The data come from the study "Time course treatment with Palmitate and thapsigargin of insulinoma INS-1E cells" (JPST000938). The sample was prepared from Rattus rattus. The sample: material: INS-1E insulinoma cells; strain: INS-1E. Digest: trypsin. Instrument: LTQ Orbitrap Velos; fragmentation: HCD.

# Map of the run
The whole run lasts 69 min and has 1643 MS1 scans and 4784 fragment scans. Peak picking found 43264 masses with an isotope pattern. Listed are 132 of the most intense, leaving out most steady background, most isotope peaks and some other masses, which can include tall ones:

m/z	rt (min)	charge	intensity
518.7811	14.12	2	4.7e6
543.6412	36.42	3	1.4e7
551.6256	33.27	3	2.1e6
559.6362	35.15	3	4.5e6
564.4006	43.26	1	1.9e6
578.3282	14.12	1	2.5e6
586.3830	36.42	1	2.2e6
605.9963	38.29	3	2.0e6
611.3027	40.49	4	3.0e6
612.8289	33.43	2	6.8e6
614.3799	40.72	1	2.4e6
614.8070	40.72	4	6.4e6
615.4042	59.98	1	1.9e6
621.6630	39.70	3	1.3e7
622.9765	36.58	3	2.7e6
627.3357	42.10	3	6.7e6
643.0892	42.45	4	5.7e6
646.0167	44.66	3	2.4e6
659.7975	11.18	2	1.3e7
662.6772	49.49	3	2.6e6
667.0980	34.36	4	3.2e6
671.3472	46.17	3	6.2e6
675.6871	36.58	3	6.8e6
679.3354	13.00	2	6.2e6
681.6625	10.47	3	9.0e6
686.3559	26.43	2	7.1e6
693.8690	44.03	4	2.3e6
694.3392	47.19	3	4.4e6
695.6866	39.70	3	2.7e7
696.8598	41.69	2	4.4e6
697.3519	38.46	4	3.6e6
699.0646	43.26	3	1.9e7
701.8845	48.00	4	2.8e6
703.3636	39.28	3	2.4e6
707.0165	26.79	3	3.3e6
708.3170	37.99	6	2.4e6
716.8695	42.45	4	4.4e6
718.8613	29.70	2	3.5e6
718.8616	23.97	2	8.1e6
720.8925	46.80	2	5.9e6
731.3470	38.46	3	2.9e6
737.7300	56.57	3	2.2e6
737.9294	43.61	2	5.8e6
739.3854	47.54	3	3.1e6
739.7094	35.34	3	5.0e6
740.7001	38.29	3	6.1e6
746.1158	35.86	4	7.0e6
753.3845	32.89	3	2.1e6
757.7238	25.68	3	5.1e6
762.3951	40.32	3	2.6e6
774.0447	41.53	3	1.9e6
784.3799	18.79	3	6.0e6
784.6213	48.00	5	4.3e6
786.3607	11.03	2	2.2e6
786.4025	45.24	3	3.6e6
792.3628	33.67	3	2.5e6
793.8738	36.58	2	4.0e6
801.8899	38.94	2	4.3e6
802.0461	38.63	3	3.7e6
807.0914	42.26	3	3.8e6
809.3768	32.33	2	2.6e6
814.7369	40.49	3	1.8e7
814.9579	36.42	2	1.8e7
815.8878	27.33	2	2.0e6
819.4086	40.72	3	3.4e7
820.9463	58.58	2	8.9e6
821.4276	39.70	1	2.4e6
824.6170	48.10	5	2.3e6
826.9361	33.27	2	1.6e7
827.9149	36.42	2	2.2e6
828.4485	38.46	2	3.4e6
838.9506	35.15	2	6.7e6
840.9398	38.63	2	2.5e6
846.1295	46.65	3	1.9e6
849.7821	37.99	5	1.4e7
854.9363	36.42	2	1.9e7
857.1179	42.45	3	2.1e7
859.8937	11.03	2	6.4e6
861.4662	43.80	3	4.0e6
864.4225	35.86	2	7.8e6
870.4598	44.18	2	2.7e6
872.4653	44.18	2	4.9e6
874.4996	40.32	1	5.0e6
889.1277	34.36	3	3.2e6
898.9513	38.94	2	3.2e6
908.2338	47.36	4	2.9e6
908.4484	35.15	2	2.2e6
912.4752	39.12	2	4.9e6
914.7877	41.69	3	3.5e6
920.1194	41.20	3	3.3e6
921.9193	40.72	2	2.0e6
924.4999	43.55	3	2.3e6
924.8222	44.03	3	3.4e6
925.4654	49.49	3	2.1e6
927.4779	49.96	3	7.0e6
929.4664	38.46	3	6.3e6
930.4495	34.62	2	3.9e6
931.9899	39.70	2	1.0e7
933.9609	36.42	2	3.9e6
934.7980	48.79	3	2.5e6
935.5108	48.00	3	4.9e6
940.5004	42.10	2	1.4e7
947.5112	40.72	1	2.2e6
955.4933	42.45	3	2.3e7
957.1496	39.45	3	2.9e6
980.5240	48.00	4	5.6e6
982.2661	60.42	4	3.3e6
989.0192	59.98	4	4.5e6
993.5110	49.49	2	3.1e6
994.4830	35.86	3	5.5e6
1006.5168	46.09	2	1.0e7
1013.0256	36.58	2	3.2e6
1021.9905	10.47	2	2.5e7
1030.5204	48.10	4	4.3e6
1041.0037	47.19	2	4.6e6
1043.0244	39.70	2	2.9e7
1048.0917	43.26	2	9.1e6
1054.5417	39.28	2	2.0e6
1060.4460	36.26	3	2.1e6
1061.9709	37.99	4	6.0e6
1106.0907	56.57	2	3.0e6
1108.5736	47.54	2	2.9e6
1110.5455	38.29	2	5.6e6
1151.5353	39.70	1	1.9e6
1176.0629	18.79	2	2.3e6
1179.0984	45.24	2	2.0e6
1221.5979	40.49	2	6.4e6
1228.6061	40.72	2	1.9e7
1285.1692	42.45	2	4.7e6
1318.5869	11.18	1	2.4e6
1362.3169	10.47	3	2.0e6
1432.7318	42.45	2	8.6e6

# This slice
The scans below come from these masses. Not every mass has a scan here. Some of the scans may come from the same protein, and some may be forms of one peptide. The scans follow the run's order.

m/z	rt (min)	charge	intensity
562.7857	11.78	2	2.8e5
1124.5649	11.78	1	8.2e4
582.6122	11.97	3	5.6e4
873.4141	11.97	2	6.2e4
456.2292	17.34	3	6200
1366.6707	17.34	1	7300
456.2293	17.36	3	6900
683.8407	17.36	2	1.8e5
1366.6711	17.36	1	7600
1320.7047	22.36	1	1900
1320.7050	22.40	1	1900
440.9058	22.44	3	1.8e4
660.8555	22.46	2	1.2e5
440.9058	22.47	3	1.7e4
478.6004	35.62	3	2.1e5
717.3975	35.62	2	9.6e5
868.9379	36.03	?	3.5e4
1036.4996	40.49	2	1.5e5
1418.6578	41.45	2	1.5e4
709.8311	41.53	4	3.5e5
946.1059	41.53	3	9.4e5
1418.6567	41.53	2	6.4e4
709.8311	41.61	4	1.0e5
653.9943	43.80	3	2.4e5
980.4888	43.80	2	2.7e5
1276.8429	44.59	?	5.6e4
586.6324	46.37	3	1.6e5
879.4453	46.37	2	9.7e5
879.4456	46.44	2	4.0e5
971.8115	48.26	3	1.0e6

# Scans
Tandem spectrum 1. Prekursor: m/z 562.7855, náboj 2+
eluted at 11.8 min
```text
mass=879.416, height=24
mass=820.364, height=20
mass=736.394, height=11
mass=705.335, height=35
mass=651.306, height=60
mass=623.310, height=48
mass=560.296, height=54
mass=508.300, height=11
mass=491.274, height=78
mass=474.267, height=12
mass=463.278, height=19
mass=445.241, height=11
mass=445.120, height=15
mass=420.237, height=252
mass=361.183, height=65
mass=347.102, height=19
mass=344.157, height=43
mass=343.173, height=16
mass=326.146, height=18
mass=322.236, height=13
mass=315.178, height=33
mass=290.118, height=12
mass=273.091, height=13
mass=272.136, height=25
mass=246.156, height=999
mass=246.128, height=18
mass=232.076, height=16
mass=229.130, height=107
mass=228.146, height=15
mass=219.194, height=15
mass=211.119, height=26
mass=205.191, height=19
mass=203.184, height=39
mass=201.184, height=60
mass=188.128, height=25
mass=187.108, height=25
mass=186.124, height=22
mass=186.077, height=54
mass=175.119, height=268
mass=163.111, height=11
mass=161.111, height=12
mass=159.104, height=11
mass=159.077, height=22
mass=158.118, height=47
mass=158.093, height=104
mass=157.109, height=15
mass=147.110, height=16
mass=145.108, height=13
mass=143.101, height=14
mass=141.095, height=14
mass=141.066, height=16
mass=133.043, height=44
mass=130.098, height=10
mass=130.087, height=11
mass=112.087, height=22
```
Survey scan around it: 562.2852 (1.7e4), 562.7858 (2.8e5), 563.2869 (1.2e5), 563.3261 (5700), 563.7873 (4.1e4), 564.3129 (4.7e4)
Assigned peaks:
175.12,y_1 +R
246.16,y_2 +A
361.18,y_3 +N[Deamidated]
474.27,y_4 +L
705.34,y_6 +AC[Carbamidomethyl]
420.24,b_1 +[iTRAQ8plex]-D
491.27,b_2 +A
651.31,b_3 +C[Carbamidomethyl]
879.42,b_5 +LN[Deamidated]
157.11,y_1-H2O
158.09,y_1-NH3
228.15,y_2-H2O
229.13,y_2-NH3
343.17,y_3-H2O
344.16,y_3-NH3
463.28,a_2
623.31,a_3
232.08,int. AC[Carbamidomethyl]
112.09,immonium R-NH3
133.04,immonium C(cam)
Top hit: [iTRAQ8plex]-DAC[Carbamidomethyl]LN[Deamidated]AR - almost certain, 99%
From: Sarcoplasmic/endoplasmic reticulum calcium ATPase 2 (Atp2a2, P11507, Rattus norvegicus)

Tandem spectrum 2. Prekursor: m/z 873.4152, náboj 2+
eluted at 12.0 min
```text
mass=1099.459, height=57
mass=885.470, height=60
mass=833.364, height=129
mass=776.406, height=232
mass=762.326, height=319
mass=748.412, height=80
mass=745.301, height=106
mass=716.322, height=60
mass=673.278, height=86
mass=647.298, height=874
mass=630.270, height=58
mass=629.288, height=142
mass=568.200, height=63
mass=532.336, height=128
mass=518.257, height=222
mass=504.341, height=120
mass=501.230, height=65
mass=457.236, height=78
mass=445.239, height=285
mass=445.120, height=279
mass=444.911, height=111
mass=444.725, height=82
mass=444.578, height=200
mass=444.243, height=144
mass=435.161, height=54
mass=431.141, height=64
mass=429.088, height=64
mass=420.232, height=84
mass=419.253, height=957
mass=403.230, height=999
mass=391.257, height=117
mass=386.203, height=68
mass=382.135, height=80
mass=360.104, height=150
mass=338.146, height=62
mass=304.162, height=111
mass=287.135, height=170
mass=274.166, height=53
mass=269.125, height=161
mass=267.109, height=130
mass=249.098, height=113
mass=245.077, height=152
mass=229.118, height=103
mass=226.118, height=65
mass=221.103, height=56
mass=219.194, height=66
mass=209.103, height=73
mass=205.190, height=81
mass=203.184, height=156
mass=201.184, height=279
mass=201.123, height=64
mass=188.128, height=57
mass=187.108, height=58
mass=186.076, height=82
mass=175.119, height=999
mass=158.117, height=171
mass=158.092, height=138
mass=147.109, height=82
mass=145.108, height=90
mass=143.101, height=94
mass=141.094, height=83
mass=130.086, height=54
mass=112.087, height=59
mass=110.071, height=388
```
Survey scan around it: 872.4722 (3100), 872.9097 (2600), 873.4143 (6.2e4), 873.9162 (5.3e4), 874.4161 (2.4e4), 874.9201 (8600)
Assigned peaks:
175.12,y_1 +R
304.16,y_2 +E
403.23,y_3 +V
518.26,y_4 +D
647.30,y_5 +E
762.33,y_6 +N[Deamidated]
833.36,y_7 +A
1099.46,y_9 +EH
419.25,b_1 +[iTRAQ8plex]-N
532.34,b_2 +I
776.41,b_4 +DE
158.09,y_1-NH3
287.14,y_2-NH3
386.20,y_3-NH3
501.23,y_4-NH3
629.29,y_5-H2O
630.27,y_5-NH3
745.30,y_6-NH3
391.26,a_1
504.34,a_2
748.41,a_4
201.12,int. ID-CO
209.10,int. HA
229.12,int. ID
245.08,int. DE
249.10,int. EH-H2O
267.11,int. EH
338.15,int. EHA
360.10,int. N[Deamidated]ED
382.14,int. DEH
431.14,int. AN[Deamidated]ED
110.07,immonium H
112.09,immonium R-NH3
Top hit: [iTRAQ8plex]-NIDEHAN[Deamidated]EDVER - almost certain, 99%
From: small monomeric GTPase (Rab10, M0R717, Rattus norvegicus)

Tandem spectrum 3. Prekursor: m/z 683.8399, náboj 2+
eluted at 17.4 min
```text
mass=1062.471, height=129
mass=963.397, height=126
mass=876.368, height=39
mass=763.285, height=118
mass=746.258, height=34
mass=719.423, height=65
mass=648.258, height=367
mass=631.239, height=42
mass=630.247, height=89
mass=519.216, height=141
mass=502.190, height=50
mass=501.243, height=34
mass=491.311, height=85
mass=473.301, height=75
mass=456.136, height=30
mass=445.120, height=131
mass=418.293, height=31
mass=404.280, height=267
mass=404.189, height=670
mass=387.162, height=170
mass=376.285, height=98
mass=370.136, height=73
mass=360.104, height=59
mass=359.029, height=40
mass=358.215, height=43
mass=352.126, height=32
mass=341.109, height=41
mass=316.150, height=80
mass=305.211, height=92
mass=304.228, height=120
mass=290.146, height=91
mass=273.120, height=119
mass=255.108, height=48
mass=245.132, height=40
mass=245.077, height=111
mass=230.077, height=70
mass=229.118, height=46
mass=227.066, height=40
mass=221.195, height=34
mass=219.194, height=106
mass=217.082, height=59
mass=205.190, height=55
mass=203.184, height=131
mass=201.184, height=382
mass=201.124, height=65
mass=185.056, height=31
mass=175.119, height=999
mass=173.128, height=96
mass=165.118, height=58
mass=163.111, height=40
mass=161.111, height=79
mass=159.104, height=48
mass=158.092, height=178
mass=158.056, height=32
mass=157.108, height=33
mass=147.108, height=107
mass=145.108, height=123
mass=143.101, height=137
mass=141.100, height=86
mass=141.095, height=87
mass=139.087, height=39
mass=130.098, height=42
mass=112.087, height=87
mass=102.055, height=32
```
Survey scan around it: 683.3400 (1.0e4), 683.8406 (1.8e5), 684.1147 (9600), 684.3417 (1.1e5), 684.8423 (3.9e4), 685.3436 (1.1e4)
Assigned peaks:
175.12,y_1 +R
290.15,y_2 +D
404.19,y_3 +N
519.22,y_4 +D
648.26,y_5 +E
763.29,y_6 +D
876.37,y_7 +L
963.40,y_8 +S
404.28,b_1 +[iTRAQ8plex]-V
491.31,b_2 +S
719.42,b_4 +LD
157.11,y_1-H2O
158.09,y_1-NH3
273.12,y_2-NH3
387.16,y_3-NH3
502.19,y_4-NH3
630.25,y_5-H2O
746.26,y_6-NH3
473.30,b_2-H2O
376.29,a_1
173.13,int. SL-CO
201.12,int. SL
217.08,int. DE-CO
227.07,int. DE-H2O
229.12,int. LD
230.08,int. DN
245.08,int. DE
316.15,int. SLD
360.10,int. DED
102.06,immonium E
112.09,immonium R-NH3
305.21,tag ion
Top hit: [iTRAQ8plex]-VSLDEDNDR - almost certain, 99%
From: Seizure 6-like protein 2 (Sez6l2, A6I9J3, Rattus norvegicus)

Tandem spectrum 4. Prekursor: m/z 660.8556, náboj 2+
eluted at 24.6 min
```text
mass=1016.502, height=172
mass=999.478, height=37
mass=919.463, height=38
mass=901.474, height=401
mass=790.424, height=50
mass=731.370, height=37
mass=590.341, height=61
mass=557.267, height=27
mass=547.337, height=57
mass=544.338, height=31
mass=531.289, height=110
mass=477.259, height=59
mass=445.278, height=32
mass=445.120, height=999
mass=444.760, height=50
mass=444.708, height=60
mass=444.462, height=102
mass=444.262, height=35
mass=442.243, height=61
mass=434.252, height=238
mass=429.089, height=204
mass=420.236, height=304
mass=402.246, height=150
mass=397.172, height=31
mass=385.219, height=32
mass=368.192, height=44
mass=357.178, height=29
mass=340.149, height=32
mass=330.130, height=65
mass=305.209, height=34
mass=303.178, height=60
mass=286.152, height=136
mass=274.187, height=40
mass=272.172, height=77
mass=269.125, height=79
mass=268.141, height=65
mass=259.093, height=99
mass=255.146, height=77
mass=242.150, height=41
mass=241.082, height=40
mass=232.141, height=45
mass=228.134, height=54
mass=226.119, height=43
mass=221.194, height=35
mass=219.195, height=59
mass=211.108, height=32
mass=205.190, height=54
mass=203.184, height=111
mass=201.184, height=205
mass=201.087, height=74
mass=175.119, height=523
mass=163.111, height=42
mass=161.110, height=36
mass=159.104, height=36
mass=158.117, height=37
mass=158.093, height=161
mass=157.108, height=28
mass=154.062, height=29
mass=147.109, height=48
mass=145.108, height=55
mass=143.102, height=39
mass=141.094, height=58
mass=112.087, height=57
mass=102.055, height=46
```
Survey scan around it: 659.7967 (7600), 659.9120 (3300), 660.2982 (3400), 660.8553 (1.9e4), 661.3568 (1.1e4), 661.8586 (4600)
Assigned peaks:
175.12,y_1 +R
303.18,y_2 +Q
402.25,y_3 +V
531.29,y_4 +E
731.37,y_6 +AE
901.47,y_8 +GL
420.24,b_1 +[iTRAQ8plex]-D
477.26,b_2 +G
590.34,b_3 +L
790.42,b_5 +AE
919.46,b_6 +E
157.11,y_1-H2O
158.09,y_1-NH3
286.15,y_2-NH3
385.22,y_3-NH3
357.18,y_6-H2O 2+
242.15,int. GLA
330.13,int. AEE
102.06,immonium E
112.09,immonium R-NH3
305.21,tag ion
Top hit: [iTRAQ8plex]-DGLAEEVQR - almost certain, 99%
From: Alpha-internexin (Ina, P23565, Rattus norvegicus)

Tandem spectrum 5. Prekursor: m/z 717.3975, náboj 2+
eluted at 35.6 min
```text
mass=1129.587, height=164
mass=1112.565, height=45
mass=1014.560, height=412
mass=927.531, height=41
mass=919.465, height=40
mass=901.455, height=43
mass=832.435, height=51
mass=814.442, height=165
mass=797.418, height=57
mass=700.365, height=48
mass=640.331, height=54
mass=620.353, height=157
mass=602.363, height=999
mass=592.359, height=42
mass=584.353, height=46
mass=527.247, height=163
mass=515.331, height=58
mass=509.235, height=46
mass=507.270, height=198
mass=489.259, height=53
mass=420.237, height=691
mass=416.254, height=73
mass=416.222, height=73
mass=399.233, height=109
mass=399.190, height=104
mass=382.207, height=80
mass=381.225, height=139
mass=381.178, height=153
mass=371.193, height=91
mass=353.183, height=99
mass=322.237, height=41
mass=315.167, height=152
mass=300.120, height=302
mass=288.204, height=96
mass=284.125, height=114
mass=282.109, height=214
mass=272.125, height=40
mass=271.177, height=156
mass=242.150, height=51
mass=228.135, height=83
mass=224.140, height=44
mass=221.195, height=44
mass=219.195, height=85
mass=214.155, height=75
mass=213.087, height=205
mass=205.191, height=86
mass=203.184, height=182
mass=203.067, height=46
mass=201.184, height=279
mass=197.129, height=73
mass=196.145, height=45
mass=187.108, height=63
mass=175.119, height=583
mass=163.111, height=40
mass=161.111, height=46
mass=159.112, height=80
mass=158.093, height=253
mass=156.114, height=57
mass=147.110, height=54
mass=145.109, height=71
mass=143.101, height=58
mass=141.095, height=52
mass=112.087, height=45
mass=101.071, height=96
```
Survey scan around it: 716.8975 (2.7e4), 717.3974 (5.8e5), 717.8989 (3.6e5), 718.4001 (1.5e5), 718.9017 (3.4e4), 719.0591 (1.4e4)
Assigned peaks:
175.12,y_1 +R
288.20,y_2 +I
515.33,y_4 +VQ
602.36,y_5 +S
814.44,y_7 +PD
927.53,y_8 +L
1014.56,y_9 +S
420.24,b_1 +[iTRAQ8plex]-N[Deamidated]
507.27,b_2 +S
620.35,b_3 +L
832.44,b_5 +PD
919.47,b_6 +S
158.09,y_1-NH3
271.18,y_2-NH3
399.23,y_3-NH3
584.35,y_5-H2O
797.42,y_7-NH3
489.26,b_2-H2O
901.46,b_6-H2O
592.36,a_3
159.11,int. SV-CO
187.11,int. SV
203.07,int. DS
213.09,int. PD
214.16,int. QI-CO
228.14,int. VQ
242.15,int. QI
282.11,int. PDS-H2O
300.12,int. PDS
315.17,int. SVQ
399.19,int. PDSV
527.25,int. PDSVQ
640.33,int. PDSVQI
101.07,immonium Q
112.09,immonium R-NH3
Top hit: [iTRAQ8plex]-N[Deamidated]SLPDSVQIR - almost certain, 99%
From: Eukaryotic translation initiation factor 6 (Eif6, Q3KRD8, Rattus norvegicus)

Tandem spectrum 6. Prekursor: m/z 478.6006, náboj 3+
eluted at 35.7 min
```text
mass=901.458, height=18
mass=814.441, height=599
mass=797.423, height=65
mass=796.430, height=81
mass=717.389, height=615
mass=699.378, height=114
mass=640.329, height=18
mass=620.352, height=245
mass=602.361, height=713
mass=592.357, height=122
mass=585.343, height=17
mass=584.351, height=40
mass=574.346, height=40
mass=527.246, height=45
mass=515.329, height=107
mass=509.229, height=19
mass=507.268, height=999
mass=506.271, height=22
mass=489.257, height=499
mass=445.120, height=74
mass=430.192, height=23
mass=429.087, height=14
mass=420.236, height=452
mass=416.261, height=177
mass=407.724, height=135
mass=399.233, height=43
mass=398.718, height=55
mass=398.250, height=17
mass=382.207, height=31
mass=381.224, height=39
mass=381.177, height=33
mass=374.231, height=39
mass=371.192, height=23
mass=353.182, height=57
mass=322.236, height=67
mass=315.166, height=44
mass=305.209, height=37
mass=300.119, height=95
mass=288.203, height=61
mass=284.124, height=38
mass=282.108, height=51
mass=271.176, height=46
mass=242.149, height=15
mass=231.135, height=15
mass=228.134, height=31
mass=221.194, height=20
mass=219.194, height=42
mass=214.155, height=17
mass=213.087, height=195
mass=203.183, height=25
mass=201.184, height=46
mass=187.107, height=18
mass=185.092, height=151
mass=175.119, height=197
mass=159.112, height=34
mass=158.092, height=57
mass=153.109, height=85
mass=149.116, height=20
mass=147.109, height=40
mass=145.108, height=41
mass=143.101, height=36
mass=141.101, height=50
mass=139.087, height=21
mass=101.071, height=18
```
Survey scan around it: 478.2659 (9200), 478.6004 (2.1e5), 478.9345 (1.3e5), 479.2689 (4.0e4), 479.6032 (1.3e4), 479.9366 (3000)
The same neutral mass as scan 5, at another charge and at about the same time. The peaks in common include scan 5's b_1, b_2, b_3, y_1, y_2, y_4, y_5 and y_7.
Assigned peaks:
175.12,y_1 +R
288.20,y_2 +I
416.26,y_3 +Q
515.33,y_4 +V
602.36,y_5 +S
814.44,y_7 +PD
407.72,y_7 2+
420.24,b_1 +[iTRAQ8plex]-N[Deamidated]
507.27,b_2 +S
620.35,b_3 +L
158.09,y_1-NH3
271.18,y_2-NH3
398.25,y_3-H2O
399.23,y_3-NH3
584.35,y_5-H2O
796.43,y_7-H2O
398.72,y_7-H2O 2+
489.26,b_2-H2O
901.46,b_6-H2O
592.36,a_3
717.39,p 2+
159.11,int. SV-CO
185.09,int. PD-CO
187.11,int. SV
213.09,int. PD
214.16,int. QI-CO
228.13,int. VQ
242.15,int. QI
282.11,int. PDS-H2O
300.12,int. PDS
315.17,int. SVQ
430.19,int. DSVQ
527.25,int. PDSVQ
640.33,int. PDSVQI
101.07,immonium Q
305.21,tag ion
797.42,y_7-H2O isotope
Top hit: [iTRAQ8plex]-N[Deamidated]SLPDSVQIR - almost certain, 99%
From: Eukaryotic translation initiation factor 6 (Eif6, Q3KRD8, Rattus norvegicus)

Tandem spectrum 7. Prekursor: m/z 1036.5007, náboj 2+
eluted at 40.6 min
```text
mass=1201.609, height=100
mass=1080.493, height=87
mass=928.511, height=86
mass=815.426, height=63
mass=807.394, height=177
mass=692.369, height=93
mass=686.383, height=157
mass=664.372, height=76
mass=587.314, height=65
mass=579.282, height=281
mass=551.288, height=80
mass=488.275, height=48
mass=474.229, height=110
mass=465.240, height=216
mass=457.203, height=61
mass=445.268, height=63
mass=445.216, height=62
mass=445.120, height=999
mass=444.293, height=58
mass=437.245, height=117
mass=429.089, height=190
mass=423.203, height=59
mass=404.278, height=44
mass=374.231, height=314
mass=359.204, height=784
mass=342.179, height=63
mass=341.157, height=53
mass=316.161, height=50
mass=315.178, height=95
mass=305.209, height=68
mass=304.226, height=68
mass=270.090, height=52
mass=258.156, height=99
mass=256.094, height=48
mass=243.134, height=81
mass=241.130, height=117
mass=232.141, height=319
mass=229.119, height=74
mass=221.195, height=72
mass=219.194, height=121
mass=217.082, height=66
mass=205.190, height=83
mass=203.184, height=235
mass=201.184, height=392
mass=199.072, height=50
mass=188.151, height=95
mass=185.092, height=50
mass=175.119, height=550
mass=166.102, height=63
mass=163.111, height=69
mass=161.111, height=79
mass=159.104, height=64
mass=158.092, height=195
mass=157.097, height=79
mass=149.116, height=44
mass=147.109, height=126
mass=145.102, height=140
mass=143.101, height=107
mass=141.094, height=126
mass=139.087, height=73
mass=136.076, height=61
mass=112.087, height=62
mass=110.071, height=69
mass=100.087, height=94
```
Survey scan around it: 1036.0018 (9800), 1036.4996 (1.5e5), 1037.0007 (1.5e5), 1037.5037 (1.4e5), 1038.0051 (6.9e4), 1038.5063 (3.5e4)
Assigned peaks:
175.12,y_1 +R
423.20,y_3 +TM[Oxidation]
465.24,b_1 +[iTRAQ8plex]-C[Carbamidomethyl]
579.28,b_2 +N
692.37,b_3 +L
807.39,b_4 +D
1080.49,b_7 +GSE
158.09,y_1-NH3
258.16,y_2-CH4SO
359.20,y_3-CH4SO
474.23,y_4-CH4SO
587.31,y_5-CH4SO
686.38,y_6-CH4SO
815.43,y_7-CH4SO
928.51,y_8-CH4SO
1201.61,y_11-CH4SO
437.25,a_1
551.29,a_2
664.37,a_3
112.09,immonium R-NH3
305.21,tag ion
Top hit: [iTRAQ8plex]-C[Carbamidomethyl]NLDGSELEVIDTM[Oxidation]R - almost certain, 99%
From: Prolow-density lipoprotein receptor-related protein 1 (Lrp1, G3V928, Rattus norvegicus)

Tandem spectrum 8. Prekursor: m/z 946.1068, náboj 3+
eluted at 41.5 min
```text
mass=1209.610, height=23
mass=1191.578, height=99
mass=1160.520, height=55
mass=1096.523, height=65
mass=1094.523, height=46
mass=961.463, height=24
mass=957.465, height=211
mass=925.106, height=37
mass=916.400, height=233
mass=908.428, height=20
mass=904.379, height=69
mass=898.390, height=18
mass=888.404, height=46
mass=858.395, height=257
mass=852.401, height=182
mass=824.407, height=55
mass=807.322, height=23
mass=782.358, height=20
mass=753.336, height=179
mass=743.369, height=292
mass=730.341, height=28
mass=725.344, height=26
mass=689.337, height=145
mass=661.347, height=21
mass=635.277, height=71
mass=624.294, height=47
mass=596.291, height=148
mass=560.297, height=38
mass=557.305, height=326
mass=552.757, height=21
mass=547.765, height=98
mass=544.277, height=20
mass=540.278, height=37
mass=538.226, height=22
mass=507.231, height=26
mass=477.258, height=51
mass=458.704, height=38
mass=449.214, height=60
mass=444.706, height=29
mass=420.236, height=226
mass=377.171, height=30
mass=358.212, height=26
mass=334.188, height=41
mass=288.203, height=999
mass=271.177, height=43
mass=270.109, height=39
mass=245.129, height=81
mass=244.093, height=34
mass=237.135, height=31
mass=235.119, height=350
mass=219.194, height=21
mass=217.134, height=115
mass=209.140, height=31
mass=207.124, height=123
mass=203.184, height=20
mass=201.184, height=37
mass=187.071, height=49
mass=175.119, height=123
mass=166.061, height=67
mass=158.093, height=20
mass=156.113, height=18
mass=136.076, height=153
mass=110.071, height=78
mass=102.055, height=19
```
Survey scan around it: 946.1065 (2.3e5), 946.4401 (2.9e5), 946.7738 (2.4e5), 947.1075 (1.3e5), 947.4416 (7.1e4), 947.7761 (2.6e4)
Assigned peaks:
175.12,y_1 +R
288.20,y_2 +L
557.31,y_5 +PGD
743.37,y_7 +GE
858.40,y_8 +D
957.47,y_9 +V
1094.52,y_10 +H
547.77,y_10 2+
1191.58,y_11 +P
596.29,y_11 2+
782.36,y_15 2+
420.24,b_1 +[iTRAQ8plex]-D
477.26,b_2 +G
624.29,b_3 +M[Oxidation]
753.34,b_4 +E
916.40,b_5 +Y
1160.52,b_7 +PF
158.09,y_1-NH3
271.18,y_2-NH3
540.28,y_5-NH3
560.30,b_3-CH4SO
689.34,b_4-CH4SO
852.40,b_5-CH4SO
898.39,b_5-H2O
1096.52,b_7-CH4SO
1209.61,b_8-CH4SO
725.34,a_4
888.40,a_5
187.07,int. GE
207.12,int. PH-CO
209.14,int. HV-CO
217.13,int. PF-CO
235.12,int. PH
237.14,int. HV
244.09,int. GEG
245.13,int. PF
270.11,int. PGD
334.19,int. PHV
358.21,int. PFI
449.21,int. PHVD
544.28,int. PFIGE
635.28,int. PHVDGE
102.06,immonium E
110.07,immonium H
136.08,immonium Y
Top hit: [iTRAQ8plex]-DGM[Oxidation]EYPFIGEGEPHVDGEPGDLR - almost certain, 99%
From: DnaJ homolog subfamily B member 11 (Dnajb11, Q6TUG0, Rattus norvegicus)

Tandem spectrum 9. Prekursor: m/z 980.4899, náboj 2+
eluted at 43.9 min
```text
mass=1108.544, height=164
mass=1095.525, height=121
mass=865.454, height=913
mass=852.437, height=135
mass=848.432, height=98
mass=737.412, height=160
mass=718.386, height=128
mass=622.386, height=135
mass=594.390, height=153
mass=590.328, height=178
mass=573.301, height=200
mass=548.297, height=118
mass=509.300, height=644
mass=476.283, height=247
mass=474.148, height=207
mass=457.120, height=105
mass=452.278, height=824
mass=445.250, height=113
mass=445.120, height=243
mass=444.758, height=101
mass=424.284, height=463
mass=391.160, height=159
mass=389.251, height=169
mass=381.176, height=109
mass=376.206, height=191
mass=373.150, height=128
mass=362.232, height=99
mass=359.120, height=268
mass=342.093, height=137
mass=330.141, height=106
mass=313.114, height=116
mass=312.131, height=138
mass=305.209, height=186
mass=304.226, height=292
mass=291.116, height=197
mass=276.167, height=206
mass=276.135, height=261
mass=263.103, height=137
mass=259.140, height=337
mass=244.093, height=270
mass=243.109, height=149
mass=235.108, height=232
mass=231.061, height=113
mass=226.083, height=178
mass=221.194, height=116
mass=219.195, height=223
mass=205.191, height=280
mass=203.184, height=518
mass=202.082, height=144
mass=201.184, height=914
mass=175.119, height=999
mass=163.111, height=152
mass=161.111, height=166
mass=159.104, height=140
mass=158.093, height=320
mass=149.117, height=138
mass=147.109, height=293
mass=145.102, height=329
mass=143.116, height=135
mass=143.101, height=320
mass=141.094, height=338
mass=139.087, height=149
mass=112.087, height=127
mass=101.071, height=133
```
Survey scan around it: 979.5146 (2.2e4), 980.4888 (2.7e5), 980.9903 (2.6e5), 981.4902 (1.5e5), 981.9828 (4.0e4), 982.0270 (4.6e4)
Assigned peaks:
175.12,y_1 +R
276.17,y_2 +T
389.25,y_3 +L
476.28,y_4 +S
590.33,y_5 +N
718.39,y_6 +Q
865.45,y_7 +F
1108.54,y_9 +QD
452.28,b_1 +[iTRAQ8plex]-F
509.30,b_2 +G
622.39,b_3 +I
737.41,b_4 +D
852.44,b_5 +D
1095.53,b_7 +QD
158.09,y_1-NH3
259.14,y_2-NH3
573.30,y_5-NH3
848.43,y_7-NH3
424.28,a_1
594.39,a_3
202.08,int. NS
231.06,int. DD
235.11,int. DF-CO
243.11,int. QN
244.09,int. DQ
263.10,int. DF
276.14,int. FQ
312.13,int. QNS-H2O
330.14,int. QNS
359.12,int. DDQ
391.16,int. QDF
474.15,int. DDQD
101.07,immonium Q
112.09,immonium R-NH3
305.21,tag ion
Top hit: [iTRAQ8plex]-FGIDDQDFQNSLTR - almost certain, 99%
From: Phosphatidylinositol 5-phosphate 4-kinase type-2 alpha (Pip4k2a, Q9R0I8, Rattus norvegicus)

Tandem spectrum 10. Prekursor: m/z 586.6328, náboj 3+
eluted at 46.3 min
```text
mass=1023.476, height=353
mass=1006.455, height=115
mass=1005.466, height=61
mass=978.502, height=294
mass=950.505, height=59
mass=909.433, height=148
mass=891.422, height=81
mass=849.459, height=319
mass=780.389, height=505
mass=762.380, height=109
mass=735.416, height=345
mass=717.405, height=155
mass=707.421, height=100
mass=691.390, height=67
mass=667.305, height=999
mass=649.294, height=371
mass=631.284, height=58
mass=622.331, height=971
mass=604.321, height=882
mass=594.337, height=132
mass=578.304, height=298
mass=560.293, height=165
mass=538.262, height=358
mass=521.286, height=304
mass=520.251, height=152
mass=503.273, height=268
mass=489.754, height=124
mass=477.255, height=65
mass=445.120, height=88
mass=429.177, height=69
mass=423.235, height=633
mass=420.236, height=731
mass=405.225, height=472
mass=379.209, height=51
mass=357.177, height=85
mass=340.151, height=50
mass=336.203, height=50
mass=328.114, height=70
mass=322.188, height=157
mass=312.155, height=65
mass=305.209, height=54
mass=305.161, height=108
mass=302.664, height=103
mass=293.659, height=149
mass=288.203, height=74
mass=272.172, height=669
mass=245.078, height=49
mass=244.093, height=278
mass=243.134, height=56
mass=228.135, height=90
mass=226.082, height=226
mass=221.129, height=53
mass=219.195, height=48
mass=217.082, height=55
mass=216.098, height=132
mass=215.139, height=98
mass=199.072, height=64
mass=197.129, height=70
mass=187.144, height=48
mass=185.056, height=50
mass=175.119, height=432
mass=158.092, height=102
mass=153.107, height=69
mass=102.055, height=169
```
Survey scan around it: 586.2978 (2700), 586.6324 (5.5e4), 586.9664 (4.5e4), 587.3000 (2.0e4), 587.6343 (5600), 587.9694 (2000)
Assigned peaks:
175.12,y_1 +R
322.19,y_2 +F
423.24,y_3 +T
538.26,y_4 +D
667.31,y_5 +E
780.39,y_6 +I
909.43,y_7 +E
1023.48,y_8 +N
420.24,b_1 +[iTRAQ8plex]-D
521.29,b_2 +T
622.33,b_3 +T
735.42,b_4 +I
849.46,b_5 +N
978.50,b_6 +E
158.09,y_1-NH3
305.16,y_2-NH3
405.23,y_3-H2O
520.25,y_4-H2O
649.29,y_5-H2O
762.38,y_6-H2O
891.42,y_7-H2O
1005.47,y_8-H2O
1006.46,y_8-NH3
503.27,b_2-H2O
604.32,b_3-H2O
717.41,b_4-H2O
594.34,a_3
707.42,a_4
950.51,a_6
187.14,int. TI-CO
197.13,int. TI-H2O
199.07,int. DT-H2O
215.14,int. TI
216.10,int. NE-CO
217.08,int. DT
226.08,int. NE-H2O
228.14,int. IN
243.13,int. EI
244.09,int. NE
245.08,int. ED
357.18,int. INE
102.06,immonium E
305.21,tag ion
Top hit: [iTRAQ8plex]-DTTINEIEDTFR - almost certain, 99%
From: V-type proton ATPase subunit F (Atp6v1f, P50408, Rattus norvegicus)

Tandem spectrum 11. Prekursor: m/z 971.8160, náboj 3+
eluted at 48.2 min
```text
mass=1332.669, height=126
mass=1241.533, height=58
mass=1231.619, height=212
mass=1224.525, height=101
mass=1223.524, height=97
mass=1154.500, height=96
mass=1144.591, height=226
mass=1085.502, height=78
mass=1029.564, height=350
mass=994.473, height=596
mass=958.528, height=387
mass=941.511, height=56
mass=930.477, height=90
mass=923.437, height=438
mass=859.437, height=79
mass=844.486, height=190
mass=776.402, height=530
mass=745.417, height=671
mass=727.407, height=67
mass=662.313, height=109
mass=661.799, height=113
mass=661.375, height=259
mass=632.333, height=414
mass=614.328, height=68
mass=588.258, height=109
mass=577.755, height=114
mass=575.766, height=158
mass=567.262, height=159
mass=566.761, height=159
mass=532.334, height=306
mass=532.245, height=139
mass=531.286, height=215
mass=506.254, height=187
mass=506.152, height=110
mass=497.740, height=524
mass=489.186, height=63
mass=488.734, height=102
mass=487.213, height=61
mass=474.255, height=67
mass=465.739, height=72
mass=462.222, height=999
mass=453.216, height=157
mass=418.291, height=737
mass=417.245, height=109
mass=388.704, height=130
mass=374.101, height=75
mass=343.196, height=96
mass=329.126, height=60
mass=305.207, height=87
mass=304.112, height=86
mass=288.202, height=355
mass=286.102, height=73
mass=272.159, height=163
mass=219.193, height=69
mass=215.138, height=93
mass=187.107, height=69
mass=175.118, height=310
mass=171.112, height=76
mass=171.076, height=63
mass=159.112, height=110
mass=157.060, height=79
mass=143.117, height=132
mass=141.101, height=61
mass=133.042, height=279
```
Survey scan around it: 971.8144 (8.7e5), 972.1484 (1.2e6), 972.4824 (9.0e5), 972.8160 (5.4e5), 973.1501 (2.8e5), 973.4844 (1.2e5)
Assigned peaks:
175.12,y_1 +R
288.20,y_2 +L
417.25,y_3 +E
531.29,y_4 +N
632.33,y_5 +T
745.42,y_6 +L
844.49,y_7 +V
958.53,y_8 +N
1029.56,y_9 +A
1144.59,y_10 +D
1231.62,y_11 +S
1332.67,y_12 +T
418.29,b_1 +[iTRAQ8plex]-L
532.33,b_2 +N
661.38,b_3 +E
776.40,b_4 +D
923.44,b_5 +M[Oxidation]
994.47,b_6 +A
1154.50,b_7 +C[Carbamidomethyl]
1241.53,b_8 +S
614.33,y_5-H2O
727.41,y_6-H2O
941.51,y_8-NH3
859.44,b_5-CH4SO
930.48,b_6-CH4SO
1223.52,b_8-H2O
1224.53,b_8-NH3
143.12,int. VA-CO
159.11,int. SV-CO
171.11,int. VA
187.11,int. SV
215.14,int. IT
272.16,int. GIT
286.10,int. TSD-H2O
304.11,int. TSD
343.20,int. AGIT
506.15,int. NEDM[Oxidation]
133.04,immonium C(cam)
305.21,tag ion
Top hit: [iTRAQ8plex]-LNEDM[Oxidation]AC[Carbamidomethyl]SVAGITSDANVLTNELR - almost certain, 99%
From: Proteasome subunit alpha type-4 (Psma4, P21670, Rattus norvegicus)

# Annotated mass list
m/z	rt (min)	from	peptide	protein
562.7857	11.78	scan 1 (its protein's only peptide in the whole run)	[iTRAQ8plex]-DAC[Carbamidomethyl]LN[Deamidated]AR	Atp2a2 (rests on one peptide)
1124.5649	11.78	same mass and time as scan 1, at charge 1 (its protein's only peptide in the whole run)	[iTRAQ8plex]-DAC[Carbamidomethyl]LN[Deamidated]AR	Atp2a2 (rests on one peptide)
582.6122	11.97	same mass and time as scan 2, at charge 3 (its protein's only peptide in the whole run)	[iTRAQ8plex]-NIDEHAN[Deamidated]EDVER	Rab10 (rests on one peptide)
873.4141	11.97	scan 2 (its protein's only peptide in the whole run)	[iTRAQ8plex]-NIDEHAN[Deamidated]EDVER	Rab10 (rests on one peptide)
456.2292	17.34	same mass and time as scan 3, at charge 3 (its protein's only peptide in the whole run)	[iTRAQ8plex]-VSLDEDNDR	Sez6l2 (rests on one peptide)
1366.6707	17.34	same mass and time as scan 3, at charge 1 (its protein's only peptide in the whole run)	[iTRAQ8plex]-VSLDEDNDR	Sez6l2 (rests on one peptide)
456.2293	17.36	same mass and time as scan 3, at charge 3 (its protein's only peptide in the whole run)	[iTRAQ8plex]-VSLDEDNDR	Sez6l2 (rests on one peptide)
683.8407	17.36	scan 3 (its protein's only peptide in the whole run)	[iTRAQ8plex]-VSLDEDNDR	Sez6l2 (rests on one peptide)
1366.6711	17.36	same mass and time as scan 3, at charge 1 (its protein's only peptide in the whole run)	[iTRAQ8plex]-VSLDEDNDR	Sez6l2 (rests on one peptide)
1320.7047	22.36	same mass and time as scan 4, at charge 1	[iTRAQ8plex]-DGLAEEVQR	Ina
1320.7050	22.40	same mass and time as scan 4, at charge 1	[iTRAQ8plex]-DGLAEEVQR	Ina
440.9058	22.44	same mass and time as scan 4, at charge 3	[iTRAQ8plex]-DGLAEEVQR	Ina
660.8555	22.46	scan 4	[iTRAQ8plex]-DGLAEEVQR	Ina
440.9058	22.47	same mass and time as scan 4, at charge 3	[iTRAQ8plex]-DGLAEEVQR	Ina
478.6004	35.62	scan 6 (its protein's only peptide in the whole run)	[iTRAQ8plex]-N[Deamidated]SLPDSVQIR	Eif6 (rests on one peptide)
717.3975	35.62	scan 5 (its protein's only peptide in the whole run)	[iTRAQ8plex]-N[Deamidated]SLPDSVQIR	Eif6 (rests on one peptide)
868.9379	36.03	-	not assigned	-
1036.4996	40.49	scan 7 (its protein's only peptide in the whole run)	[iTRAQ8plex]-C[Carbamidomethyl]NLDGSELEVIDTM[Oxidation]R	Lrp1 (rests on one peptide)
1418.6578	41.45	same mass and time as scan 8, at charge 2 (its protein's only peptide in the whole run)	[iTRAQ8plex]-DGM[Oxidation]EYPFIGEGEPHVDGEPGDLR	Dnajb11 (rests on one peptide)
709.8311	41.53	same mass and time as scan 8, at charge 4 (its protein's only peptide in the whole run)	[iTRAQ8plex]-DGM[Oxidation]EYPFIGEGEPHVDGEPGDLR	Dnajb11 (rests on one peptide)
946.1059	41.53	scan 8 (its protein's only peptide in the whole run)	[iTRAQ8plex]-DGM[Oxidation]EYPFIGEGEPHVDGEPGDLR	Dnajb11 (rests on one peptide)
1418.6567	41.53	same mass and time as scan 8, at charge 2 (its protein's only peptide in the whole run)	[iTRAQ8plex]-DGM[Oxidation]EYPFIGEGEPHVDGEPGDLR	Dnajb11 (rests on one peptide)
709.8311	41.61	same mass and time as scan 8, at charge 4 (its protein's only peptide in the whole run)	[iTRAQ8plex]-DGM[Oxidation]EYPFIGEGEPHVDGEPGDLR	Dnajb11 (rests on one peptide)
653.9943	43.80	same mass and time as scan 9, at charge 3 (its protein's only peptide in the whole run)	[iTRAQ8plex]-FGIDDQDFQNSLTR	Pip4k2a (rests on one peptide)
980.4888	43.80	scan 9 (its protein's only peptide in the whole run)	[iTRAQ8plex]-FGIDDQDFQNSLTR	Pip4k2a (rests on one peptide)
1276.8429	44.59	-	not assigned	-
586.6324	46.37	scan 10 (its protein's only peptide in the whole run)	[iTRAQ8plex]-DTTINEIEDTFR	Atp6v1f (rests on one peptide)
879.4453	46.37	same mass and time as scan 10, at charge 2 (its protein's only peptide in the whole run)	[iTRAQ8plex]-DTTINEIEDTFR	Atp6v1f (rests on one peptide)
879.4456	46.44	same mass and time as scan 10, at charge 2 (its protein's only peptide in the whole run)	[iTRAQ8plex]-DTTINEIEDTFR	Atp6v1f (rests on one peptide)
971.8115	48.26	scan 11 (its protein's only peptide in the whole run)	[iTRAQ8plex]-LNEDM[Oxidation]AC[Carbamidomethyl]SVAGITSDANVLTNELR	Psma4 (rests on one peptide)